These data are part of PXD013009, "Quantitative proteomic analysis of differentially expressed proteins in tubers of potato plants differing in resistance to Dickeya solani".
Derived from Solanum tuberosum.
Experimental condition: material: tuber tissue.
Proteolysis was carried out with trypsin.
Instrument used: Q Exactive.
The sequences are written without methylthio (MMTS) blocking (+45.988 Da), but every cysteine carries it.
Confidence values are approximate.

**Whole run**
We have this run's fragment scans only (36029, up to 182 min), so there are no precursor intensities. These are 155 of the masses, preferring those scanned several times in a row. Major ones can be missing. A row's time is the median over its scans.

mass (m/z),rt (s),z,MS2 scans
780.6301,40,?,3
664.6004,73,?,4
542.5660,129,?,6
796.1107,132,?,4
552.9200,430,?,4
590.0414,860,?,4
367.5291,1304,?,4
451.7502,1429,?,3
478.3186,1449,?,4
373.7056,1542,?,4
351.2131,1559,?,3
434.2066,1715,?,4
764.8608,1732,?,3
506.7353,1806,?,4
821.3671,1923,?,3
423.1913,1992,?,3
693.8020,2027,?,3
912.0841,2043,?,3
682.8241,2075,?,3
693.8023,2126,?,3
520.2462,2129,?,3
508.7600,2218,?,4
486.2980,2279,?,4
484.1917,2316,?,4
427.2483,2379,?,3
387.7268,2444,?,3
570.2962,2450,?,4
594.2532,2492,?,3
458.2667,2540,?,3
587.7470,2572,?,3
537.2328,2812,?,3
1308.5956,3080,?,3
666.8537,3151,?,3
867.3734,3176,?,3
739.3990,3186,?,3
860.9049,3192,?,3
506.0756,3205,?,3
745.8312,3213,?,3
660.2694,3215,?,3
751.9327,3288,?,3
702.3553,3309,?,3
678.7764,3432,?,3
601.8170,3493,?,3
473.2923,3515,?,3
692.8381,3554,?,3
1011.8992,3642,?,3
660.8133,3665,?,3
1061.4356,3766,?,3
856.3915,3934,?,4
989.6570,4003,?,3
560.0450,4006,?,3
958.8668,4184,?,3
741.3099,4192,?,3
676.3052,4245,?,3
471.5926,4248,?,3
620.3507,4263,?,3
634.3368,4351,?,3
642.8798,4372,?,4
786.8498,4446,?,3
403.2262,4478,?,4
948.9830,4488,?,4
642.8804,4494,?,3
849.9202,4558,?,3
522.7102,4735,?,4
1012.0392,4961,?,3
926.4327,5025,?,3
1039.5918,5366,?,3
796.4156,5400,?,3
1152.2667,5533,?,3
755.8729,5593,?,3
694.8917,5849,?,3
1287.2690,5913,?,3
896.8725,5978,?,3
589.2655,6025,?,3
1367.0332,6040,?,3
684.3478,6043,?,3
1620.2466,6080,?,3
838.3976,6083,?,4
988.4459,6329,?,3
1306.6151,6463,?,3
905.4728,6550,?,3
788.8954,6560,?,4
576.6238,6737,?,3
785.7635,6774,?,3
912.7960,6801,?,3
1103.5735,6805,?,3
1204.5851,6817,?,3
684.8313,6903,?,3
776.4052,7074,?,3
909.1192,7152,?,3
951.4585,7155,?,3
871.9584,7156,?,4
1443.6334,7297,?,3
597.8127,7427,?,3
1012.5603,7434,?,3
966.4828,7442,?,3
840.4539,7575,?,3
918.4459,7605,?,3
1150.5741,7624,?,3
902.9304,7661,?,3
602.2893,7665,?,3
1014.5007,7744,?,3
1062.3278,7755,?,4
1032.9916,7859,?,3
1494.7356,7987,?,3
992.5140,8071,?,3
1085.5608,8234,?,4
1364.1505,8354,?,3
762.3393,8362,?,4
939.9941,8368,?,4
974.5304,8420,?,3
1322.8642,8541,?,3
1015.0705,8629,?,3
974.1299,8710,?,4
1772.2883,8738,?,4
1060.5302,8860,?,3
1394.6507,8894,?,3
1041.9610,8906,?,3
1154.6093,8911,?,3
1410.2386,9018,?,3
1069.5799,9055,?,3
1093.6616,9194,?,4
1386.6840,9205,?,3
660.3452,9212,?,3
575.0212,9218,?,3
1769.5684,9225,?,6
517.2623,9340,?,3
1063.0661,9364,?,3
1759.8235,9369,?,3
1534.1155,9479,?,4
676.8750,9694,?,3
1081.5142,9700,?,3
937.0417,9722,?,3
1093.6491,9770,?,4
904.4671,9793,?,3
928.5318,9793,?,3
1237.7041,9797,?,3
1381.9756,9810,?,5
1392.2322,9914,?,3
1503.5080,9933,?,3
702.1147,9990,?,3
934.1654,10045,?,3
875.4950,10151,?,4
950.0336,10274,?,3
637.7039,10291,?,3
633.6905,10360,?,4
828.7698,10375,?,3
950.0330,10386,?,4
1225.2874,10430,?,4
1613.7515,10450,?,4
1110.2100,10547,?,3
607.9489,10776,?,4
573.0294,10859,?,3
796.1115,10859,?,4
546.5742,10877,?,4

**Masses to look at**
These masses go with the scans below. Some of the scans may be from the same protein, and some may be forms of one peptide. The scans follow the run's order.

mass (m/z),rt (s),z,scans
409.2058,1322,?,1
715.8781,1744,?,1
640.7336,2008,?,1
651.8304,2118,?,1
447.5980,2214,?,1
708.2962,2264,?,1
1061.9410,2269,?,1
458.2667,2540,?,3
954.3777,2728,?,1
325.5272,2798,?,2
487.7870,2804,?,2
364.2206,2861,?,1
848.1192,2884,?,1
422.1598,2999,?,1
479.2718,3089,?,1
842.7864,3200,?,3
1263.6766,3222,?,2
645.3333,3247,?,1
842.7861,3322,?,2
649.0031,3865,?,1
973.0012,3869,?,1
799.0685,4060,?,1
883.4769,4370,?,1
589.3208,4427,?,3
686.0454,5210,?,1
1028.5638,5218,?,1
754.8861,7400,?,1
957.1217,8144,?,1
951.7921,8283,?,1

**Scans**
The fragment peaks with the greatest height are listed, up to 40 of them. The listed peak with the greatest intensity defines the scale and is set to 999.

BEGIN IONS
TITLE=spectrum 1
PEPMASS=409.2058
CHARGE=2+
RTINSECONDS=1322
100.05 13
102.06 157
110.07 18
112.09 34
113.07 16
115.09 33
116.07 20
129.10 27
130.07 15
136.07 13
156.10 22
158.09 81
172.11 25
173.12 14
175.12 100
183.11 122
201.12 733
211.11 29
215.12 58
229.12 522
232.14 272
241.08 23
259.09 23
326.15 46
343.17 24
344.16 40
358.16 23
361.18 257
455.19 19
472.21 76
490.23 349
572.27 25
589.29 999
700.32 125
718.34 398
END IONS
Sequence: VEVEEGR (confidence 0.99)
Source protein: Low molecular weight heat-shock protein (LOC102578188, M1DJ69)
Assigned peaks:
175.12	y1
232.14	y2
361.18	y3
490.23	y4
589.29	y5
718.34	y6
229.12	b2
158.09	y1-17
343.17	y3-18
344.16	y3-17
472.21	y4-18
572.27	y5-17
700.32	y6-18
211.11	b2-18
201.12	a2
241.08	int EE-18
259.09	int EE
358.16	int EVE
102.06	immonium E
112.09	immonium R-17

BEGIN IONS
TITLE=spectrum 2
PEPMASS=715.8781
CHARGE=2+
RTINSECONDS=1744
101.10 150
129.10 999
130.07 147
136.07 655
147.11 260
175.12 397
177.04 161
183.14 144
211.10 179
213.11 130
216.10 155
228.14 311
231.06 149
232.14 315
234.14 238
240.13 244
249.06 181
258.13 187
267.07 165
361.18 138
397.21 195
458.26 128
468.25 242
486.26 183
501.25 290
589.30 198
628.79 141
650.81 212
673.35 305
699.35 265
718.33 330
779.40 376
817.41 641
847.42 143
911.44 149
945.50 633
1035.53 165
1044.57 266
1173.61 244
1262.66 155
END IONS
Relative to scan 1, this peptide measures about 613.34 Da heavier. The peaks in common include scan 1's y1, y2, y3, y5 and y6.
Sequence: KEEVKVEVEEGR (confidence 0.99)
Source protein: Low molecular weight heat-shock protein (LOC102578188, M1DJ69)
Assigned peaks:
175.12	y1
232.14	y2
361.18	y3
589.30	y5
718.33	y6
817.41	y7
945.50	y8
1044.57	y9
1173.61	y10
486.26	b4
468.25	b4-18
458.26	a4

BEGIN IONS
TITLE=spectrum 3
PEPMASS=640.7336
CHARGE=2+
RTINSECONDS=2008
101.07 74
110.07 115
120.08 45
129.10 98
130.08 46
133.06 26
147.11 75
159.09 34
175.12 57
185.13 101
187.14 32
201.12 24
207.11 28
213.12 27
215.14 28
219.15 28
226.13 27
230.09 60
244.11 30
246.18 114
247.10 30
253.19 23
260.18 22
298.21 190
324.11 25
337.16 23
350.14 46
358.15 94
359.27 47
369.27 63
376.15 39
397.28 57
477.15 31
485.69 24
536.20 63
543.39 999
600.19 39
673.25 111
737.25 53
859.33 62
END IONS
Sequence: NDQWHCM(ox)ER (confidence 0.90)
Source protein: Low molecular weight heat-shock protein (LOC102578188, M1DJ69)
Assigned peaks:
175.12	y1
600.19	y4
737.25	y5
536.20	y4-64
673.25	y5-64
859.33	y6-64
110.07	immonium H
159.09	immonium W

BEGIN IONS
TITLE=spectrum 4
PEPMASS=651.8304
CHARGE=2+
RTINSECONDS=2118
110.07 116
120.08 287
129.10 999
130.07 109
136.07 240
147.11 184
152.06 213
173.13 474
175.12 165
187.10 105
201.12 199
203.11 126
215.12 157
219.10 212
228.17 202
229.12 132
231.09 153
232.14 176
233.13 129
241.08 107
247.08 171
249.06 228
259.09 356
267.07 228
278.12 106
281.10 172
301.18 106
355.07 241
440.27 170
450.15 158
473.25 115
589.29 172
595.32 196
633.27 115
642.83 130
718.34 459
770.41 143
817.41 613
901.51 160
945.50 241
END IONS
Relative to scan 2, the neutral mass is about 128.10 Da lighter. The peaks in common include scan 2's y1, y2, y5, y6, y7 and y8.
Sequence: EEVKVEVEEGR (confidence 0.99)
Source protein: Low molecular weight heat-shock protein (LOC102578188, M1DJ69)
Assigned peaks:
175.12	y1
232.14	y2
589.29	y5
718.34	y6
817.41	y7
945.50	y8
473.25	y8^2+
259.09	b2
241.08	b2-18
231.09	a2
642.83	precursor-18^2+

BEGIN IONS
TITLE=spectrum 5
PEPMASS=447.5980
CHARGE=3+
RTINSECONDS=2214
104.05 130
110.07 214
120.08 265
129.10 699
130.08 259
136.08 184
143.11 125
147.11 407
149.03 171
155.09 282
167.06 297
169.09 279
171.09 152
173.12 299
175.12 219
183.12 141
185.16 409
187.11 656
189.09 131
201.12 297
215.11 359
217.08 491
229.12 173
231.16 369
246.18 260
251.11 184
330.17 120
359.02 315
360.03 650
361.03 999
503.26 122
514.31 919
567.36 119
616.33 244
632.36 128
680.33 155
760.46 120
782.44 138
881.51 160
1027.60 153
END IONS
Sequence: VDVPGIKKEEVK (confidence 0.90)
Source protein: Low molecular weight heat-shock protein (LOC102578188, M1DJ69)
Assigned peaks:
147.11	y1
246.18	y2
632.36	y5
760.46	y6
1027.60	y9
514.31	y9^2+
129.10	y1-18

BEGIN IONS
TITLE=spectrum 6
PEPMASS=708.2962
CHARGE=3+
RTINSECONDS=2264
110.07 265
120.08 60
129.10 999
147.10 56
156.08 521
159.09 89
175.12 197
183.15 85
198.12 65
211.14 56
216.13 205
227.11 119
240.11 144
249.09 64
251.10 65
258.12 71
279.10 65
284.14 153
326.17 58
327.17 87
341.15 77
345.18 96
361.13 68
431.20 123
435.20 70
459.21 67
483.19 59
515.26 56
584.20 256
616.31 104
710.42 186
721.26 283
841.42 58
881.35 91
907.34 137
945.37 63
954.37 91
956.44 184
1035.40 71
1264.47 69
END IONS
Sequence: SKEQEEKNDQWHCMER (confidence 0.99)
Source protein: Low molecular weight heat-shock protein (LOC102578188, M1DJ69)
Assigned peaks:
175.12	y1
435.20	y3
584.20	y4
721.26	y5
361.13	y5^2+
907.34	y6
1035.40	y7
1264.47	y9
954.37	y14^2+
216.13	b2
345.18	b3
881.35	y13-17^2+
945.37	y14-18^2+
198.12	b2-18
327.17	b3-18
841.42	b7-18
956.44	b8-17
110.07	immonium H
159.09	immonium W

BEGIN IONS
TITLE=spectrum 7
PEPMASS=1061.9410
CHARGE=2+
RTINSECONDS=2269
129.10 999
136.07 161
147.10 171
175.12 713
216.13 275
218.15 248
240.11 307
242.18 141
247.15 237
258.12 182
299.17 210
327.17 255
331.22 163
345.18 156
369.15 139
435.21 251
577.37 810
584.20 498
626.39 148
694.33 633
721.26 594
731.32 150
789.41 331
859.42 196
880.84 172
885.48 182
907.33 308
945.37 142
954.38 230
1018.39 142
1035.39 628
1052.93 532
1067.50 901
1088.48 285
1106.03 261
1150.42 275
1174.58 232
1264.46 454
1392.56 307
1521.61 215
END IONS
The same neutral mass as scan 6, in a different charge state and at about the same time. Shared peaks include scan 6's b3, y1, y4, y5, y6, y7, y9 and y14^2+.
Sequence: SKEQEEKNDQWHCMER (confidence 0.99)
Source protein: Low molecular weight heat-shock protein (LOC102578188, M1DJ69)
Assigned peaks:
175.12	y1
584.20	y4
721.26	y5
907.33	y6
1035.39	y7
1150.42	y8
1264.46	y9
1392.56	y10
1521.61	y11
954.38	y14^2+
216.13	b2
345.18	b3
731.32	b6
859.42	b7
1088.48	b9
880.84	y13-18^2+
945.37	y14-18^2+
327.17	b3-18
1052.93	precursor-18^2+

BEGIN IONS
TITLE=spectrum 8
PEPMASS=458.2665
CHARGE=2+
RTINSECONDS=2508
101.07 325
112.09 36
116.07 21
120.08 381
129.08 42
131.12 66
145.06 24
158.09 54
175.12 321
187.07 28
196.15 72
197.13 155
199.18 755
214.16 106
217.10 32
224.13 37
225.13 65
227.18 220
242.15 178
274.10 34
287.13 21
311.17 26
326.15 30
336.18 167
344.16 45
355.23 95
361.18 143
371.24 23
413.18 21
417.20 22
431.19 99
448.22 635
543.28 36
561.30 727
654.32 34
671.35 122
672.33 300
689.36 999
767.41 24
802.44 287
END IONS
Sequence: ILQISGER (confidence 0.99)
Source protein: Low molecular weight heat-shock protein (LOC102578188, M1DJ69)
Assigned peaks:
175.12	y1
361.18	y3
448.22	y4
561.30	y5
689.36	y6
802.44	y7
227.18	b2
355.23	b3
158.09	y1-17
287.13	y2-17
344.16	y3-17
431.19	y4-17
671.35	y6-18
672.33	y6-17
336.18	y6-18^2+
199.18	a2
145.06	int SG
187.07	int GE
214.16	int LQ-28
242.15	int LQ
274.10	int SGE
101.07	immonium Q
112.09	immonium R-17

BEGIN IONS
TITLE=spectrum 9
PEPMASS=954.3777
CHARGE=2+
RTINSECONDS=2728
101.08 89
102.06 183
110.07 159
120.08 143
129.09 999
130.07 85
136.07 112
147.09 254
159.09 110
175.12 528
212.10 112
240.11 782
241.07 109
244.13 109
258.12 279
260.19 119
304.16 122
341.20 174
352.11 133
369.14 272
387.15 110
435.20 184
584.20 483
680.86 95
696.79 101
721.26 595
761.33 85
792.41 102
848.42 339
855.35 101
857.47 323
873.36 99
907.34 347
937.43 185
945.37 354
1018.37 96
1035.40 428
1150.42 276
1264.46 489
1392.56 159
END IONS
Relative to scan 6, the neutral mass is about 215.13 Da lighter. Recurring here: that scan's y1, y3, y4, y5, y6, y7 and y9.
Sequence: EQEEKNDQWHCMER (confidence 0.99)
Source protein: Low molecular weight heat-shock protein (LOC102578188, M1DJ69)
Assigned peaks:
175.12	y1
304.16	y2
435.20	y3
584.20	y4
721.26	y5
907.34	y6
1035.40	y7
1150.42	y8
1264.46	y9
1392.56	y10
696.79	y10^2+
387.15	b3
873.36	b7
1018.37	y7-17
369.14	b3-18
855.35	b7-18
102.06	a1
945.37	precursor-18^2+
110.07	immonium H
159.09	immonium W

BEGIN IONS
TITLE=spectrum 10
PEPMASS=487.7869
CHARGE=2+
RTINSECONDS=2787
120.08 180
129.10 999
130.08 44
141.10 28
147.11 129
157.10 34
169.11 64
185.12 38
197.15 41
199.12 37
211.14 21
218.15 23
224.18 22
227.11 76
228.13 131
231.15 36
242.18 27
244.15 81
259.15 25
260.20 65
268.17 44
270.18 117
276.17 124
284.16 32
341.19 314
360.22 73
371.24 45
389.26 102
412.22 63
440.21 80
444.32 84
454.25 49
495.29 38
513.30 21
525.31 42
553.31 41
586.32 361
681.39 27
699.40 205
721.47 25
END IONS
Sequence: FKLPENVK (confidence 0.95)
Source protein: Low molecular weight heat-shock protein (LOC102578188, M1DJ69)
Assigned peaks:
147.11	y1
360.22	y3
586.32	y5
699.40	y6
276.17	b2
389.26	b3
129.10	y1-18
681.39	y6-18
259.15	b2-17
440.21	int PENV
120.08	immonium F

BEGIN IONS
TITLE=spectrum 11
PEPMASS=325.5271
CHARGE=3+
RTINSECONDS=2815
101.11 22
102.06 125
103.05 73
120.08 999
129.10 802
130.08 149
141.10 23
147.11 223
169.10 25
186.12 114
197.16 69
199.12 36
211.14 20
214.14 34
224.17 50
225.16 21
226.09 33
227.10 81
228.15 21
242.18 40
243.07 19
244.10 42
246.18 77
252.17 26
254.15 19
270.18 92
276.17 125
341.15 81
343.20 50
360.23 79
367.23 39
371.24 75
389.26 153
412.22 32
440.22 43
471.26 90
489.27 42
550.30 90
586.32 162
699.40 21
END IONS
Same neutral mass as scan 10, in a different charge state and at about the same time. The peaks in common include scan 10's b2, b3, y1, y3, y5 and y6.
Sequence: FKLPENVK (confidence 0.99)
Source protein: Low molecular weight heat-shock protein (LOC102578188, M1DJ69)
Assigned peaks:
147.11	y1
246.18	y2
360.23	y3
489.27	y4
586.32	y5
699.40	y6
276.17	b2
389.26	b3
129.10	y1-18
343.20	y3-17
471.26	y4-18
371.24	b3-18
186.12	b3-18^2+
211.14	int LP
227.10	int PE
341.15	int PEN
101.11	immonium K
120.08	immonium F

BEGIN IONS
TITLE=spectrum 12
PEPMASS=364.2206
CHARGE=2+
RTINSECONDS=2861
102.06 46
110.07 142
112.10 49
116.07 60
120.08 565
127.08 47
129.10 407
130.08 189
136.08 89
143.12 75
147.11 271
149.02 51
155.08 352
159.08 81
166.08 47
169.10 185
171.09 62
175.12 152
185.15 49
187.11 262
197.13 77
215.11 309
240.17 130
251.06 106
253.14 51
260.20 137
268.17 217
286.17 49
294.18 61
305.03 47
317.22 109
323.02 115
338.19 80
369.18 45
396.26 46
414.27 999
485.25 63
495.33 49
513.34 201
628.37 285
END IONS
Sequence: VDVPGIK (confidence 0.99)
Source protein: Low molecular weight heat-shock protein (LOC102578188, M1DJ69)
Assigned peaks:
147.11	y1
260.20	y2
317.22	y3
414.27	y4
513.34	y5
628.37	y6
396.26	y4-18
187.11	a2
268.17	int PGI
369.18	int DVPG

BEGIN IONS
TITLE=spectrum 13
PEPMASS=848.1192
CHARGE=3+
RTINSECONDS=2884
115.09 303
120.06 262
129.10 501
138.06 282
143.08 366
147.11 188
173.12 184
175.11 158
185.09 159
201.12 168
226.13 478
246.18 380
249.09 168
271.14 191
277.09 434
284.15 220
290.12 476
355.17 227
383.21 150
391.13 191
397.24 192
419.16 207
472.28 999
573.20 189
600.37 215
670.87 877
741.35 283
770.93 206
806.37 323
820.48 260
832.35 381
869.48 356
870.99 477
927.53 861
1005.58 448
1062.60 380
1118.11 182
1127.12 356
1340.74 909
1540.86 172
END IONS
Sequence: AAM(ox)ENGVLTVTVPKEEEKKPEVK (confidence 0.99)
Source protein: Low molecular weight heat-shock protein (LOC102578188, M1DJ69)
Assigned peaks:
147.11	y1
246.18	y2
472.28	y4
600.37	y5
1340.74	y11
670.87	y11^2+
1540.86	y13
770.93	y13^2+
870.99	y15^2+
927.53	y16^2+
1005.58	y18^2+
1062.60	y19^2+
1127.12	y20^2+
143.08	b2
290.12	b3
419.16	b4
129.10	y1-18
1118.11	y20-18^2+
573.20	b6-17
115.09	a2
249.09	int M(ox)E-28
271.14	int NGV
277.09	int M(ox)E
397.24	int VTVP

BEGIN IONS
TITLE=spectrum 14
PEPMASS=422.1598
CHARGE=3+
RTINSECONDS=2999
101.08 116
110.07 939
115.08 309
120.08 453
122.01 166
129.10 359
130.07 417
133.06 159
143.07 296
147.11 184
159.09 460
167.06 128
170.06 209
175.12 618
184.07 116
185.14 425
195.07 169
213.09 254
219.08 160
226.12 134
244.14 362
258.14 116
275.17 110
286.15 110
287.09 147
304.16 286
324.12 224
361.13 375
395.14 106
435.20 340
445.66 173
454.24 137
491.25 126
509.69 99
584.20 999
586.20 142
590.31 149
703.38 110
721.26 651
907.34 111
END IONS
Compared with scan 3, this peptide measures about 16.00 Da lighter. The peaks in common include that scan's y1. Shifted by that mass: that scan's y4 to 584.20, y5 to 721.26.
Sequence: NDQWHCMER (confidence 0.99)
Source protein: Low molecular weight heat-shock protein (LOC102578188, M1DJ69)
Assigned peaks:
175.12	y1
304.16	y2
435.20	y3
584.20	y4
721.26	y5
361.13	y5^2+
907.34	y6
286.15	y2-18
445.66	y6-17^2+
509.69	y7-17^2+
110.07	immonium H
159.09	immonium W

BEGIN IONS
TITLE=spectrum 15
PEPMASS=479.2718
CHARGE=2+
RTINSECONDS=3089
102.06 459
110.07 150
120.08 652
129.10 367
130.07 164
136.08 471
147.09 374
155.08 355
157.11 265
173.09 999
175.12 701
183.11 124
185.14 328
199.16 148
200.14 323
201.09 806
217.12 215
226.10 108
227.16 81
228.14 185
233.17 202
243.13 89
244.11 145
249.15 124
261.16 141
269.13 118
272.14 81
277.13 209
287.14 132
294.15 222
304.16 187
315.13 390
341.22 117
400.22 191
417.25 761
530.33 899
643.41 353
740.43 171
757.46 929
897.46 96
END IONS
Sequence: AENLILER (confidence 0.99)
Source protein: Aspartate aminotransferase (KY290_026116, A0ABQ7UVH1)
Assigned peaks:
175.12	y1
304.16	y2
417.25	y3
530.33	y4
643.41	y5
757.46	y6
315.13	b3
400.22	y3-17
740.43	y6-17
173.09	a2
200.14	int NL-28
228.14	int NL
243.13	int LE
341.22	int NLI
102.06	immonium E

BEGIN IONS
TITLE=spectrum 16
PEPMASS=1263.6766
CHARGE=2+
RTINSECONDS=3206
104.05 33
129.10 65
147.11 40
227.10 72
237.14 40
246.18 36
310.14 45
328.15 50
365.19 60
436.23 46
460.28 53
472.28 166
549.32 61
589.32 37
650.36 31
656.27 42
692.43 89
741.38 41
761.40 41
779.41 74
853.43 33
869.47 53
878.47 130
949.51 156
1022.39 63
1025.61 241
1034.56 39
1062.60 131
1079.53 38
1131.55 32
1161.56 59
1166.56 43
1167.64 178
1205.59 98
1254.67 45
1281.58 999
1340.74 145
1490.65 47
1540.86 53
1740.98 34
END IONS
Against scan 13, the neutral mass is about 16.00 Da lighter. Recurring here: that scan's y1, y2, y4, y11, y13 and y19^2+.
Sequence: AAMENGVLTVTVPKEEEKKPEVK (confidence 0.90)
Source protein: Low molecular weight heat-shock protein (LOC102578188, M1DJ69)
Assigned peaks:
147.11	y1
246.18	y2
472.28	y4
1340.74	y11
1540.86	y13
1740.98	y15
1062.60	y19^2+
129.10	y1-18
656.27	b7-17
1254.67	precursor-18^2+
104.05	immonium M

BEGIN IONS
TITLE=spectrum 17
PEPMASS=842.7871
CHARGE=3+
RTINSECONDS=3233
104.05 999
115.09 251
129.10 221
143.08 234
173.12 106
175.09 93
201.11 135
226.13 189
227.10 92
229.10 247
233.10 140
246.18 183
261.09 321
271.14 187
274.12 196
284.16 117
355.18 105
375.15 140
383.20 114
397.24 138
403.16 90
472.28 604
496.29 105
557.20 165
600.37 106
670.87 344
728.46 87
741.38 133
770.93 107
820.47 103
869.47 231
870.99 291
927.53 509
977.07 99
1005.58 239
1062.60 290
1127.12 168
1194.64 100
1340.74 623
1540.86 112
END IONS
Same neutral mass as scan 16, in a different charge state and at about the same time. Recurring here: that scan's y2, y4, y11, y13 and y19^2+.
Sequence: AAMENGVLTVTVPKEEEKKPEVK (confidence 0.99)
Source protein: Low molecular weight heat-shock protein (LOC102578188, M1DJ69)
Assigned peaks:
246.18	y2
472.28	y4
600.37	y5
1340.74	y11
670.87	y11^2+
1540.86	y13
770.93	y13^2+
820.47	y14^2+
870.99	y15^2+
927.53	y16^2+
977.07	y17^2+
1005.58	y18^2+
1062.60	y19^2+
1127.12	y20^2+
143.08	b2
274.12	b3
403.16	b4
129.10	y1-18
557.20	b6-17
115.09	a2
227.10	int PE
233.10	int ME-28
261.09	int ME
271.14	int NGV
397.24	int VTVP
741.38	int PKEEEK
104.05	immonium M

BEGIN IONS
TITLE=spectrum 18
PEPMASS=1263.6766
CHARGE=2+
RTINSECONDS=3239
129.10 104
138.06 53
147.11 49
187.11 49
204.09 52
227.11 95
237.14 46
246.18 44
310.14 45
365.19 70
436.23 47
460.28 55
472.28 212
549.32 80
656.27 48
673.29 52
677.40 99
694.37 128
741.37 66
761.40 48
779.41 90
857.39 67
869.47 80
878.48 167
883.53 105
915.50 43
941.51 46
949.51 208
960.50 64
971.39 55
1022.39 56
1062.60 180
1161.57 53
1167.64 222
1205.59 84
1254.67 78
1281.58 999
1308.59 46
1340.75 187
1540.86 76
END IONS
Same precursor as scan 16. Recurring here: that scan's y1, y2, y4, y11, y13 and y19^2+.
Sequence: AAMENGVLTVTVPKEEEKKPEVK (confidence 0.90)
Source protein: Low molecular weight heat-shock protein (LOC102578188, M1DJ69)
Assigned peaks:
147.11	y1
246.18	y2
472.28	y4
1340.75	y11
1540.86	y13
1062.60	y19^2+
673.29	b7
129.10	y1-18
656.27	b7-17
1254.67	precursor-18^2+

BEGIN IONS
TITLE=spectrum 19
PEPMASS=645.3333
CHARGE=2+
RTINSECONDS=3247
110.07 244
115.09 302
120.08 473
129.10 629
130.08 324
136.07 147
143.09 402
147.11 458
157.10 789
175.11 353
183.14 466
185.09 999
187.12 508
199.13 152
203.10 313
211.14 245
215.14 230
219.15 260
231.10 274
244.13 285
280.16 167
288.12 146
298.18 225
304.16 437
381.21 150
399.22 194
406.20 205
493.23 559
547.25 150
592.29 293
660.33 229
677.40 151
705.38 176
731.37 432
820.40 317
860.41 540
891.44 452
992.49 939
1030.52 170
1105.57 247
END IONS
Sequence: SPITADIVSGSDK (confidence 0.99)
Source protein: Acylamino-acid-releasing enzyme (LOC102598172, M1AEU6)
Assigned peaks:
147.11	y1
406.20	y4
493.23	y5
592.29	y6
705.38	y7
820.40	y8
891.44	y9
992.49	y10
1105.57	y11
185.09	b2
298.18	b3
129.10	y1-18
280.16	b3-18
381.21	b4-18
157.10	a2
211.14	int PI
215.14	int IT
288.12	int TAD

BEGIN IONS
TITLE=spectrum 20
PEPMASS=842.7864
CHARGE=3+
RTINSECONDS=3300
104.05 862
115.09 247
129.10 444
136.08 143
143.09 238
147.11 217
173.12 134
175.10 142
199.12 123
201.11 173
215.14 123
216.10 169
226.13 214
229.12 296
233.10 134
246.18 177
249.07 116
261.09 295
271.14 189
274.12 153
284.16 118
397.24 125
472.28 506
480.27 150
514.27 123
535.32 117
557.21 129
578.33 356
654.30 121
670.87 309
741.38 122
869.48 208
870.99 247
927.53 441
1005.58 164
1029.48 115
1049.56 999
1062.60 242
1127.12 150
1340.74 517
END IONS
The same neutral mass as scan 16, at another charge, but 2 min later. Shared peaks include that scan's y4, y11 and y19^2+.
Sequence: AAMENGVLTVTVPKEEEKKPEVK (confidence 0.90)
Source protein: Low molecular weight heat-shock protein (LOC102578188, M1DJ69)
Assigned peaks:
472.28	y4
1340.74	y11
670.87	y11^2+
870.99	y15^2+
927.53	y16^2+
1005.58	y18^2+
1062.60	y19^2+
1127.12	y20^2+
274.12	b3
557.21	b6-17
115.09	a2
229.12	int EV
261.09	int ME
271.14	int NGV
397.24	int VTVP
741.38	int PKEEEK
104.05	immonium M

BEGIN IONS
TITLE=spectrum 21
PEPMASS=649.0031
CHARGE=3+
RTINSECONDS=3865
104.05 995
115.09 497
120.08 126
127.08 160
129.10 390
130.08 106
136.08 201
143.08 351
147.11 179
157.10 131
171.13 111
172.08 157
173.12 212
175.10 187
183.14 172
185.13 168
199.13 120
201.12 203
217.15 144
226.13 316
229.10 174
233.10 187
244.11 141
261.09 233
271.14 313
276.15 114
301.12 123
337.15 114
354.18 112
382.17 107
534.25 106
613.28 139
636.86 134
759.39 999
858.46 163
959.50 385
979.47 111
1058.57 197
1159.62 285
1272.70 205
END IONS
Compared with scan 16, this peptide measures about 581.35 Da lighter. Moved by the same mass: that scan's y11 to 759.39 (y6 here), y13 to 959.50 (y8 here), y15 to 1159.62 (y10 here).
Sequence: AAMENGVLTVTVPKEEEK (confidence 0.90)
Source protein: Low molecular weight heat-shock protein (LOC102578188, M1DJ69)
Assigned peaks:
759.39	y6
858.46	y7
959.50	y8
1058.57	y9
1159.62	y10
1272.70	y11
636.86	y11^2+
143.08	b2
129.10	y1-18
115.09	a2
261.09	int ME
271.14	int NGV
613.28	int PKEEE
104.05	immonium M

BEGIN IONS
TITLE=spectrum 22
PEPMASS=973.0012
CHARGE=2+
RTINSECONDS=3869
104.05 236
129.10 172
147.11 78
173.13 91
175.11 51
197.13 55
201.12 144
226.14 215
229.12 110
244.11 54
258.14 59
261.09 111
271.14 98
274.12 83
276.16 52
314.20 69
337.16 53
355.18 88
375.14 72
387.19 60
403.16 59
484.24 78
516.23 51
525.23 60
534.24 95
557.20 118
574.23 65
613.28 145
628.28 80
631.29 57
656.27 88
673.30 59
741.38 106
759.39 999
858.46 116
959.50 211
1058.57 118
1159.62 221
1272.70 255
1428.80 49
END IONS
The same neutral mass as scan 21, in a different charge state and at about the same time. The peaks in common include scan 21's y6, y7, y8, y9, y10 and y11.
Sequence: AAMENGVLTVTVPKEEEK (confidence 0.99)
Source protein: Low molecular weight heat-shock protein (LOC102578188, M1DJ69)
Assigned peaks:
276.16	y2
534.24	y4
759.39	y6
858.46	y7
959.50	y8
1058.57	y9
1159.62	y10
1272.70	y11
1428.80	y13
274.12	b3
403.16	b4
574.23	b6
673.30	b7
129.10	y1-18
258.14	y2-18
387.19	y3-18
516.23	y4-18
741.38	y6-18
557.20	b6-17
656.27	b7-17
197.13	int VP
261.09	int ME
271.14	int NGV
484.24	int PKEE
613.28	int PKEEE
104.05	immonium M

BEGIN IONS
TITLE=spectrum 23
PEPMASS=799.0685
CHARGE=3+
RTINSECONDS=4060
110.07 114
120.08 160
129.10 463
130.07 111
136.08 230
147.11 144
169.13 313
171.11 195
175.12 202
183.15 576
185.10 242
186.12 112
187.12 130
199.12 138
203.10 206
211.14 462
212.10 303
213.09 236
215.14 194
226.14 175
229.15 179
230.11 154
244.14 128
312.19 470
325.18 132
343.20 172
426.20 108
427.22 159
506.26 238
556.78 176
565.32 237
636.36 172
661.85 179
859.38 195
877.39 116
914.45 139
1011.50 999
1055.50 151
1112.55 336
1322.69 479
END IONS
Sequence: QTLTSSDSGPVPITPDYAGPHVR (confidence 0.90)
Source protein: Acylamino-acid-releasing enzyme (LOC102598172, M1AEU6)
Assigned peaks:
175.12	y1
565.32	y5
636.36	y6
914.45	y8
1011.50	y9
506.26	y9^2+
1112.55	y10
556.78	y10^2+
1322.69	y12
661.85	y12^2+
343.20	b3
877.39	b9
212.10	b2-18
325.18	b3-18
427.22	b4-17
859.38	b9-18
1055.50	b11-18
215.14	int TL
312.19	int PIT
110.07	immonium H
136.08	immonium Y

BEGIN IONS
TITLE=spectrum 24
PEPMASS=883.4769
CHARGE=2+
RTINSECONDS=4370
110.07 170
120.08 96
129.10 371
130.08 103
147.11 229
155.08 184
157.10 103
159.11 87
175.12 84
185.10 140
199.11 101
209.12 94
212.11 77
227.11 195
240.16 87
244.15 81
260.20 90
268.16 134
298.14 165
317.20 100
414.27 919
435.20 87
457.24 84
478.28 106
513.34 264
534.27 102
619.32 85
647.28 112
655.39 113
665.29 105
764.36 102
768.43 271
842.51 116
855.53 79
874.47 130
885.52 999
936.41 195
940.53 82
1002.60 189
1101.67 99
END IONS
Against scan 12, the neutral mass is about 1038.51 Da heavier. The peaks in common include that scan's y2, y4 and y5.
Sequence: ETPEAHVFKVDVPGIK (confidence 0.99)
Source protein: Low molecular weight heat-shock protein (LOC102578188, M1DJ69)
Assigned peaks:
260.20	y2
414.27	y4
513.34	y5
855.53	y8
1002.60	y9
1101.67	y10
655.39	y12^2+
768.43	y14^2+
665.29	b6
764.36	b7
129.10	y1-18
647.28	b6-18
874.47	precursor-18^2+
268.16	int PGI
298.14	int PEA
435.20	int PEAH
534.27	int PEAHV
110.07	immonium H
120.08	immonium F

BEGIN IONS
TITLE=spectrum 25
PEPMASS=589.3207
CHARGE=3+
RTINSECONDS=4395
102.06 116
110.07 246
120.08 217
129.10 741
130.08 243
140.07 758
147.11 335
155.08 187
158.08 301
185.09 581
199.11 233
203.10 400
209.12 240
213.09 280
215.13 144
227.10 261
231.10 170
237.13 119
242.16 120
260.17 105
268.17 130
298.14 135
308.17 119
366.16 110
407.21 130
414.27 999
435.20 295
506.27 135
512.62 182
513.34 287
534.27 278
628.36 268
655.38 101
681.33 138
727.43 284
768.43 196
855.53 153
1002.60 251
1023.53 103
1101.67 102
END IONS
Same neutral mass as scan 24, in a different charge state and at about the same time. Shared peaks include that scan's y4, y5, y8, y9, y10, y12^2+ and y14^2+.
Sequence: ETPEAHVFKVDVPGIK (confidence 0.99)
Source protein: Low molecular weight heat-shock protein (LOC102578188, M1DJ69)
Assigned peaks:
147.11	y1
414.27	y4
513.34	y5
628.36	y6
727.43	y7
855.53	y8
1002.60	y9
1101.67	y10
655.38	y12^2+
768.43	y14^2+
512.62	y14^3+
231.10	b2
129.10	y1-18
130.08	y1-17
213.09	b2-18
102.06	a1
203.10	a2
155.08	int PG
227.10	int PE
237.13	int HV
268.17	int PGI
298.14	int PEA
308.17	int AHV
435.20	int PEAH
534.27	int PEAHV
681.33	int PEAHVF
110.07	immonium H
120.08	immonium F

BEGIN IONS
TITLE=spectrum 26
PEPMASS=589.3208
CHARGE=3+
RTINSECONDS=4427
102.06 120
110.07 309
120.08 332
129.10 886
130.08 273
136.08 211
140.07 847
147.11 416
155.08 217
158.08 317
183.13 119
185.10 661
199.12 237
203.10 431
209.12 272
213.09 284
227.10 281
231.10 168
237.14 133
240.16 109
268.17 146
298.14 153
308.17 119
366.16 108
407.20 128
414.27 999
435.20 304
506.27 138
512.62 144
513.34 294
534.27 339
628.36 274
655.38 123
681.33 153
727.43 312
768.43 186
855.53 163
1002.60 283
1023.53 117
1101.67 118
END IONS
The same precursor as scan 25. Recurring here: that scan's y6, y7, y8, y9, y10, y12^2+, y14^2+ and y14^3+.
Sequence: ETPEAHVFKVDVPGIK (confidence 0.99)
Source protein: Low molecular weight heat-shock protein (LOC102578188, M1DJ69)
Assigned peaks:
147.11	y1
414.27	y4
513.34	y5
628.36	y6
727.43	y7
855.53	y8
1002.60	y9
1101.67	y10
655.38	y12^2+
768.43	y14^2+
512.62	y14^3+
231.10	b2
129.10	y1-18
130.08	y1-17
213.09	b2-18
203.10	a2
227.10	int PE
237.14	int HV
268.17	int PGI
308.17	int AHV
435.20	int PEAH
534.27	int PEAHV
681.33	int PEAHVF
110.07	immonium H
120.08	immonium F

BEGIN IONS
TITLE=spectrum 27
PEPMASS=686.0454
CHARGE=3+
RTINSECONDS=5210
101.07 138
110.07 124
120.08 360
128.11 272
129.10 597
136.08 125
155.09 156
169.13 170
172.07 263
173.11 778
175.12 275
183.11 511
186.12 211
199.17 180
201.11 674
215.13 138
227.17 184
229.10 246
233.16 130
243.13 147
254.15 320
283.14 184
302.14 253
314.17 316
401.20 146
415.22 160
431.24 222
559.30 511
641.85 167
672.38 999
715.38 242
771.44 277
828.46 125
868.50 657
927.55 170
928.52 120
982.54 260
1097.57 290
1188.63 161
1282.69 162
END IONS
Sequence: VTAELLFGKDNPVLQQQR (confidence 0.99)
Source protein: Aspartate aminotransferase (KY290_026116, A0ABQ7UVH1)
Assigned peaks:
175.12	y1
431.24	y3
559.30	y4
672.38	y5
868.50	y7
982.54	y8
1097.57	y9
1282.69	y11
641.85	y11^2+
715.38	y12^2+
828.46	y14^2+
401.20	b4
1188.63	b11
183.11	b2-18
254.15	b3-18
243.13	int EL
314.17	int AEL
120.08	immonium F

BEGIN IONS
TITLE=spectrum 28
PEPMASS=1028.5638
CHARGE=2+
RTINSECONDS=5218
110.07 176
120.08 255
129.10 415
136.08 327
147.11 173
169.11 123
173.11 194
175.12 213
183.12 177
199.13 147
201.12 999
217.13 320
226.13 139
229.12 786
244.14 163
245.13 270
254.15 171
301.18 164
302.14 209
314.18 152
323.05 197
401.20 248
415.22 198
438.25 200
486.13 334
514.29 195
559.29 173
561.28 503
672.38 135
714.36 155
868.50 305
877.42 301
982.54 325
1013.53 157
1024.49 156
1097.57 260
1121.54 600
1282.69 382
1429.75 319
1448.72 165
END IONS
The same neutral mass as scan 27, at another charge and at about the same time. Recurring here: that scan's b4, y1, y4, y5, y7, y8, y9 and y11.
Sequence: VTAELLFGKDNPVLQQQR (confidence 0.99)
Source protein: Aspartate aminotransferase (KY290_026116, A0ABQ7UVH1)
Assigned peaks:
175.12	y1
559.29	y4
672.38	y5
868.50	y7
982.54	y8
1097.57	y9
1282.69	y11
1429.75	y12
401.20	b4
514.29	b5
254.15	b3-18
415.22	int TAEL
120.08	immonium F

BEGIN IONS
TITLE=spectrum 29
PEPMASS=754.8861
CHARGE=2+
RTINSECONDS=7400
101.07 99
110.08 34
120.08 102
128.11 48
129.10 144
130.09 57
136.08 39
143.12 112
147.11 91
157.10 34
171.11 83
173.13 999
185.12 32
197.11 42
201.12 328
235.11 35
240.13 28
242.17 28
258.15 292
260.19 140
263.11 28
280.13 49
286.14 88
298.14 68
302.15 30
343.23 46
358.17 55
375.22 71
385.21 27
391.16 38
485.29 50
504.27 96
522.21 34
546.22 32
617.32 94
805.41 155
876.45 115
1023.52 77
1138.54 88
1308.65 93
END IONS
Sequence: TVGLDFAGMIEDIK (confidence 0.99)
Source protein: Aspartate aminotransferase (KY290_026116, A0ABQ7UVH1)
Assigned peaks:
147.11	y1
375.22	y3
504.27	y4
805.41	y7
876.45	y8
1023.52	y9
1138.54	y10
1308.65	y12
201.12	b2
258.15	b3
129.10	y1-18
130.09	y1-17
240.13	b3-18
173.13	a2
143.12	int GL-28
171.11	int GL
286.14	int GLD
385.21	int VGLD
391.16	int DFAG
120.08	immonium F

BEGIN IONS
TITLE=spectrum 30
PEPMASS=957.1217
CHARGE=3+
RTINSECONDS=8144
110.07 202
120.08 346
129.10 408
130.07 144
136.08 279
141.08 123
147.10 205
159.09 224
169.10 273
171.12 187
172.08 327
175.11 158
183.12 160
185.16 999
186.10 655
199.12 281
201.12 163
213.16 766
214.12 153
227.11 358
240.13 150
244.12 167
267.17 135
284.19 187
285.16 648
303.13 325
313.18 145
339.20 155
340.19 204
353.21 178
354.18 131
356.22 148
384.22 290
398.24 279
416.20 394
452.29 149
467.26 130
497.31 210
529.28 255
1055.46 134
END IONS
Sequence: IVANVVGTPELFSEWKEEM(ox)EMMAGR (confidence 0.30) or IVANVVGTPELFSEWKEEMEM(ox)MAGR (confidence 0.15) or IVANVVGTPELFSEWKEEMEMM(ox)AGR (confidence 0.10)
Localization is not certain.
Source protein: Aspartate aminotransferase (KY290_026116, A0ABQ7UVH1), if the peptide is right
Assigned peaks for the first candidate:
213.16	b2
398.24	b4
497.31	b5
120.08	immonium F
159.09	immonium W

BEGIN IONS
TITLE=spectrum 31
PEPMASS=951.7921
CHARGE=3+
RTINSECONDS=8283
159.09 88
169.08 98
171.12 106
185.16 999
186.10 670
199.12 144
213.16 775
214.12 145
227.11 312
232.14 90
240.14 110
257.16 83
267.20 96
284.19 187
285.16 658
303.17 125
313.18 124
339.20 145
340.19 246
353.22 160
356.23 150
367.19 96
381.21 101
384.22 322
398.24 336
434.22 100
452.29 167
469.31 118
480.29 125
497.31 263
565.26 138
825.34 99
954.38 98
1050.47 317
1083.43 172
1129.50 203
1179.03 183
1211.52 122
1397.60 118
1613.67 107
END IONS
Sequence: IVANVVGTPELFSEWKEEMEMMAGR (confidence 0.99)
Source protein: Aspartate aminotransferase (KY290_026116, A0ABQ7UVH1)
Assigned peaks:
232.14	y2
434.22	y4
565.26	y5
825.34	y7
954.38	y8
1083.43	y9
1211.52	y10
1397.60	y11
1613.67	y13
1050.47	y17^2+
1129.50	y19^2+
1179.03	y20^2+
213.16	b2
284.19	b3
398.24	b4
497.31	b5
381.21	b4-17
469.31	a5
214.12	int NV
285.16	int VAN
340.19	int PEL
384.22	int VANV

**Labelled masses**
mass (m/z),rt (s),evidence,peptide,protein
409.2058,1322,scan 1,VEVEEGR,Low molecular weight heat-shock protein (M1DJ69)
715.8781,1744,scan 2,KEEVKVEVEEGR,Low molecular weight heat-shock protein (M1DJ69)
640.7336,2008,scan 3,NDQWHCM(ox)ER,Low molecular weight heat-shock protein (M1DJ69)
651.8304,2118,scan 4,EEVKVEVEEGR,Low molecular weight heat-shock protein (M1DJ69)
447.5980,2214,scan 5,VDVPGIKKEEVK,Low molecular weight heat-shock protein (M1DJ69)
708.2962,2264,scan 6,SKEQEEKNDQWHCMER,Low molecular weight heat-shock protein (M1DJ69)
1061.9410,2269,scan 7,SKEQEEKNDQWHCMER,Low molecular weight heat-shock protein (M1DJ69)
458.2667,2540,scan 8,ILQISGER,Low molecular weight heat-shock protein (M1DJ69)
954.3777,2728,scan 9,EQEEKNDQWHCMER,Low molecular weight heat-shock protein (M1DJ69)
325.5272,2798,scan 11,FKLPENVK,Low molecular weight heat-shock protein (M1DJ69)
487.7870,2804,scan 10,FKLPENVK,Low molecular weight heat-shock protein (M1DJ69)
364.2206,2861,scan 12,VDVPGIK,Low molecular weight heat-shock protein (M1DJ69)
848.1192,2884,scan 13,AAM(ox)ENGVLTVTVPKEEEKKPEVK,Low molecular weight heat-shock protein (M1DJ69)
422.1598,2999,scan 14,NDQWHCMER,Low molecular weight heat-shock protein (M1DJ69)
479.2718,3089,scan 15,AENLILER,Aspartate aminotransferase (A0ABQ7UVH1)
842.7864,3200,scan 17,AAMENGVLTVTVPKEEEKKPEVK,Low molecular weight heat-shock protein (M1DJ69)
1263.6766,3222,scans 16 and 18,AAMENGVLTVTVPKEEEKKPEVK,Low molecular weight heat-shock protein (M1DJ69)
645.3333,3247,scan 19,SPITADIVSGSDK,Acylamino-acid-releasing enzyme (M1AEU6)
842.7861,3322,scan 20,AAMENGVLTVTVPKEEEKKPEVK,Low molecular weight heat-shock protein (M1DJ69)
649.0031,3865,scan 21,AAMENGVLTVTVPKEEEK,Low molecular weight heat-shock protein (M1DJ69)
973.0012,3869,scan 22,AAMENGVLTVTVPKEEEK,Low molecular weight heat-shock protein (M1DJ69)
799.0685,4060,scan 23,QTLTSSDSGPVPITPDYAGPHVR,Acylamino-acid-releasing enzyme (M1AEU6)
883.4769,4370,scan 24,ETPEAHVFKVDVPGIK,Low molecular weight heat-shock protein (M1DJ69)
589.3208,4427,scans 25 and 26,ETPEAHVFKVDVPGIK,Low molecular weight heat-shock protein (M1DJ69)
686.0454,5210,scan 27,VTAELLFGKDNPVLQQQR,Aspartate aminotransferase (A0ABQ7UVH1)
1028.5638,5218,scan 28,VTAELLFGKDNPVLQQQR,Aspartate aminotransferase (A0ABQ7UVH1)
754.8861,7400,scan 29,TVGLDFAGMIEDIK,Aspartate aminotransferase (A0ABQ7UVH1)
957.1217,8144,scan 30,IVANVVGTPELFSEWKEEM(ox)EMMAGR (only a guess),"Aspartate aminotransferase (A0ABQ7UVH1), if the peptide is right"
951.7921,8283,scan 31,IVANVVGTPELFSEWKEEMEMMAGR,Aspartate aminotransferase (A0ABQ7UVH1)

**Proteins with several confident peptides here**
- Scans 1, 2, 3, 4, 5, 6, 7, 8, 9, 10, 11, 12, 13, 14, 16, 17, 18, 20, 21, 22, 24, 25 and 26: 13 peptides of Low molecular weight heat-shock protein (LOC102578188, M1DJ69). These scans cover residues 52-103, 112-119 and 125-147 of its 153 residues.
- Scans 15, 27, 28, 29 and 31: 4 peptides of Aspartate aminotransferase (KY290_026116, A0ABQ7UVH1). These scans cover residues 112-119, 137-154, 214-227 and 354-378 of its 462 residues. Scan 30 may belong here too.
- Scans 19 and 23: 2 peptides of Acylamino-acid-releasing enzyme (LOC102598172, M1AEU6). These scans cover residues 16-28 and 103-125 of its 665 residues.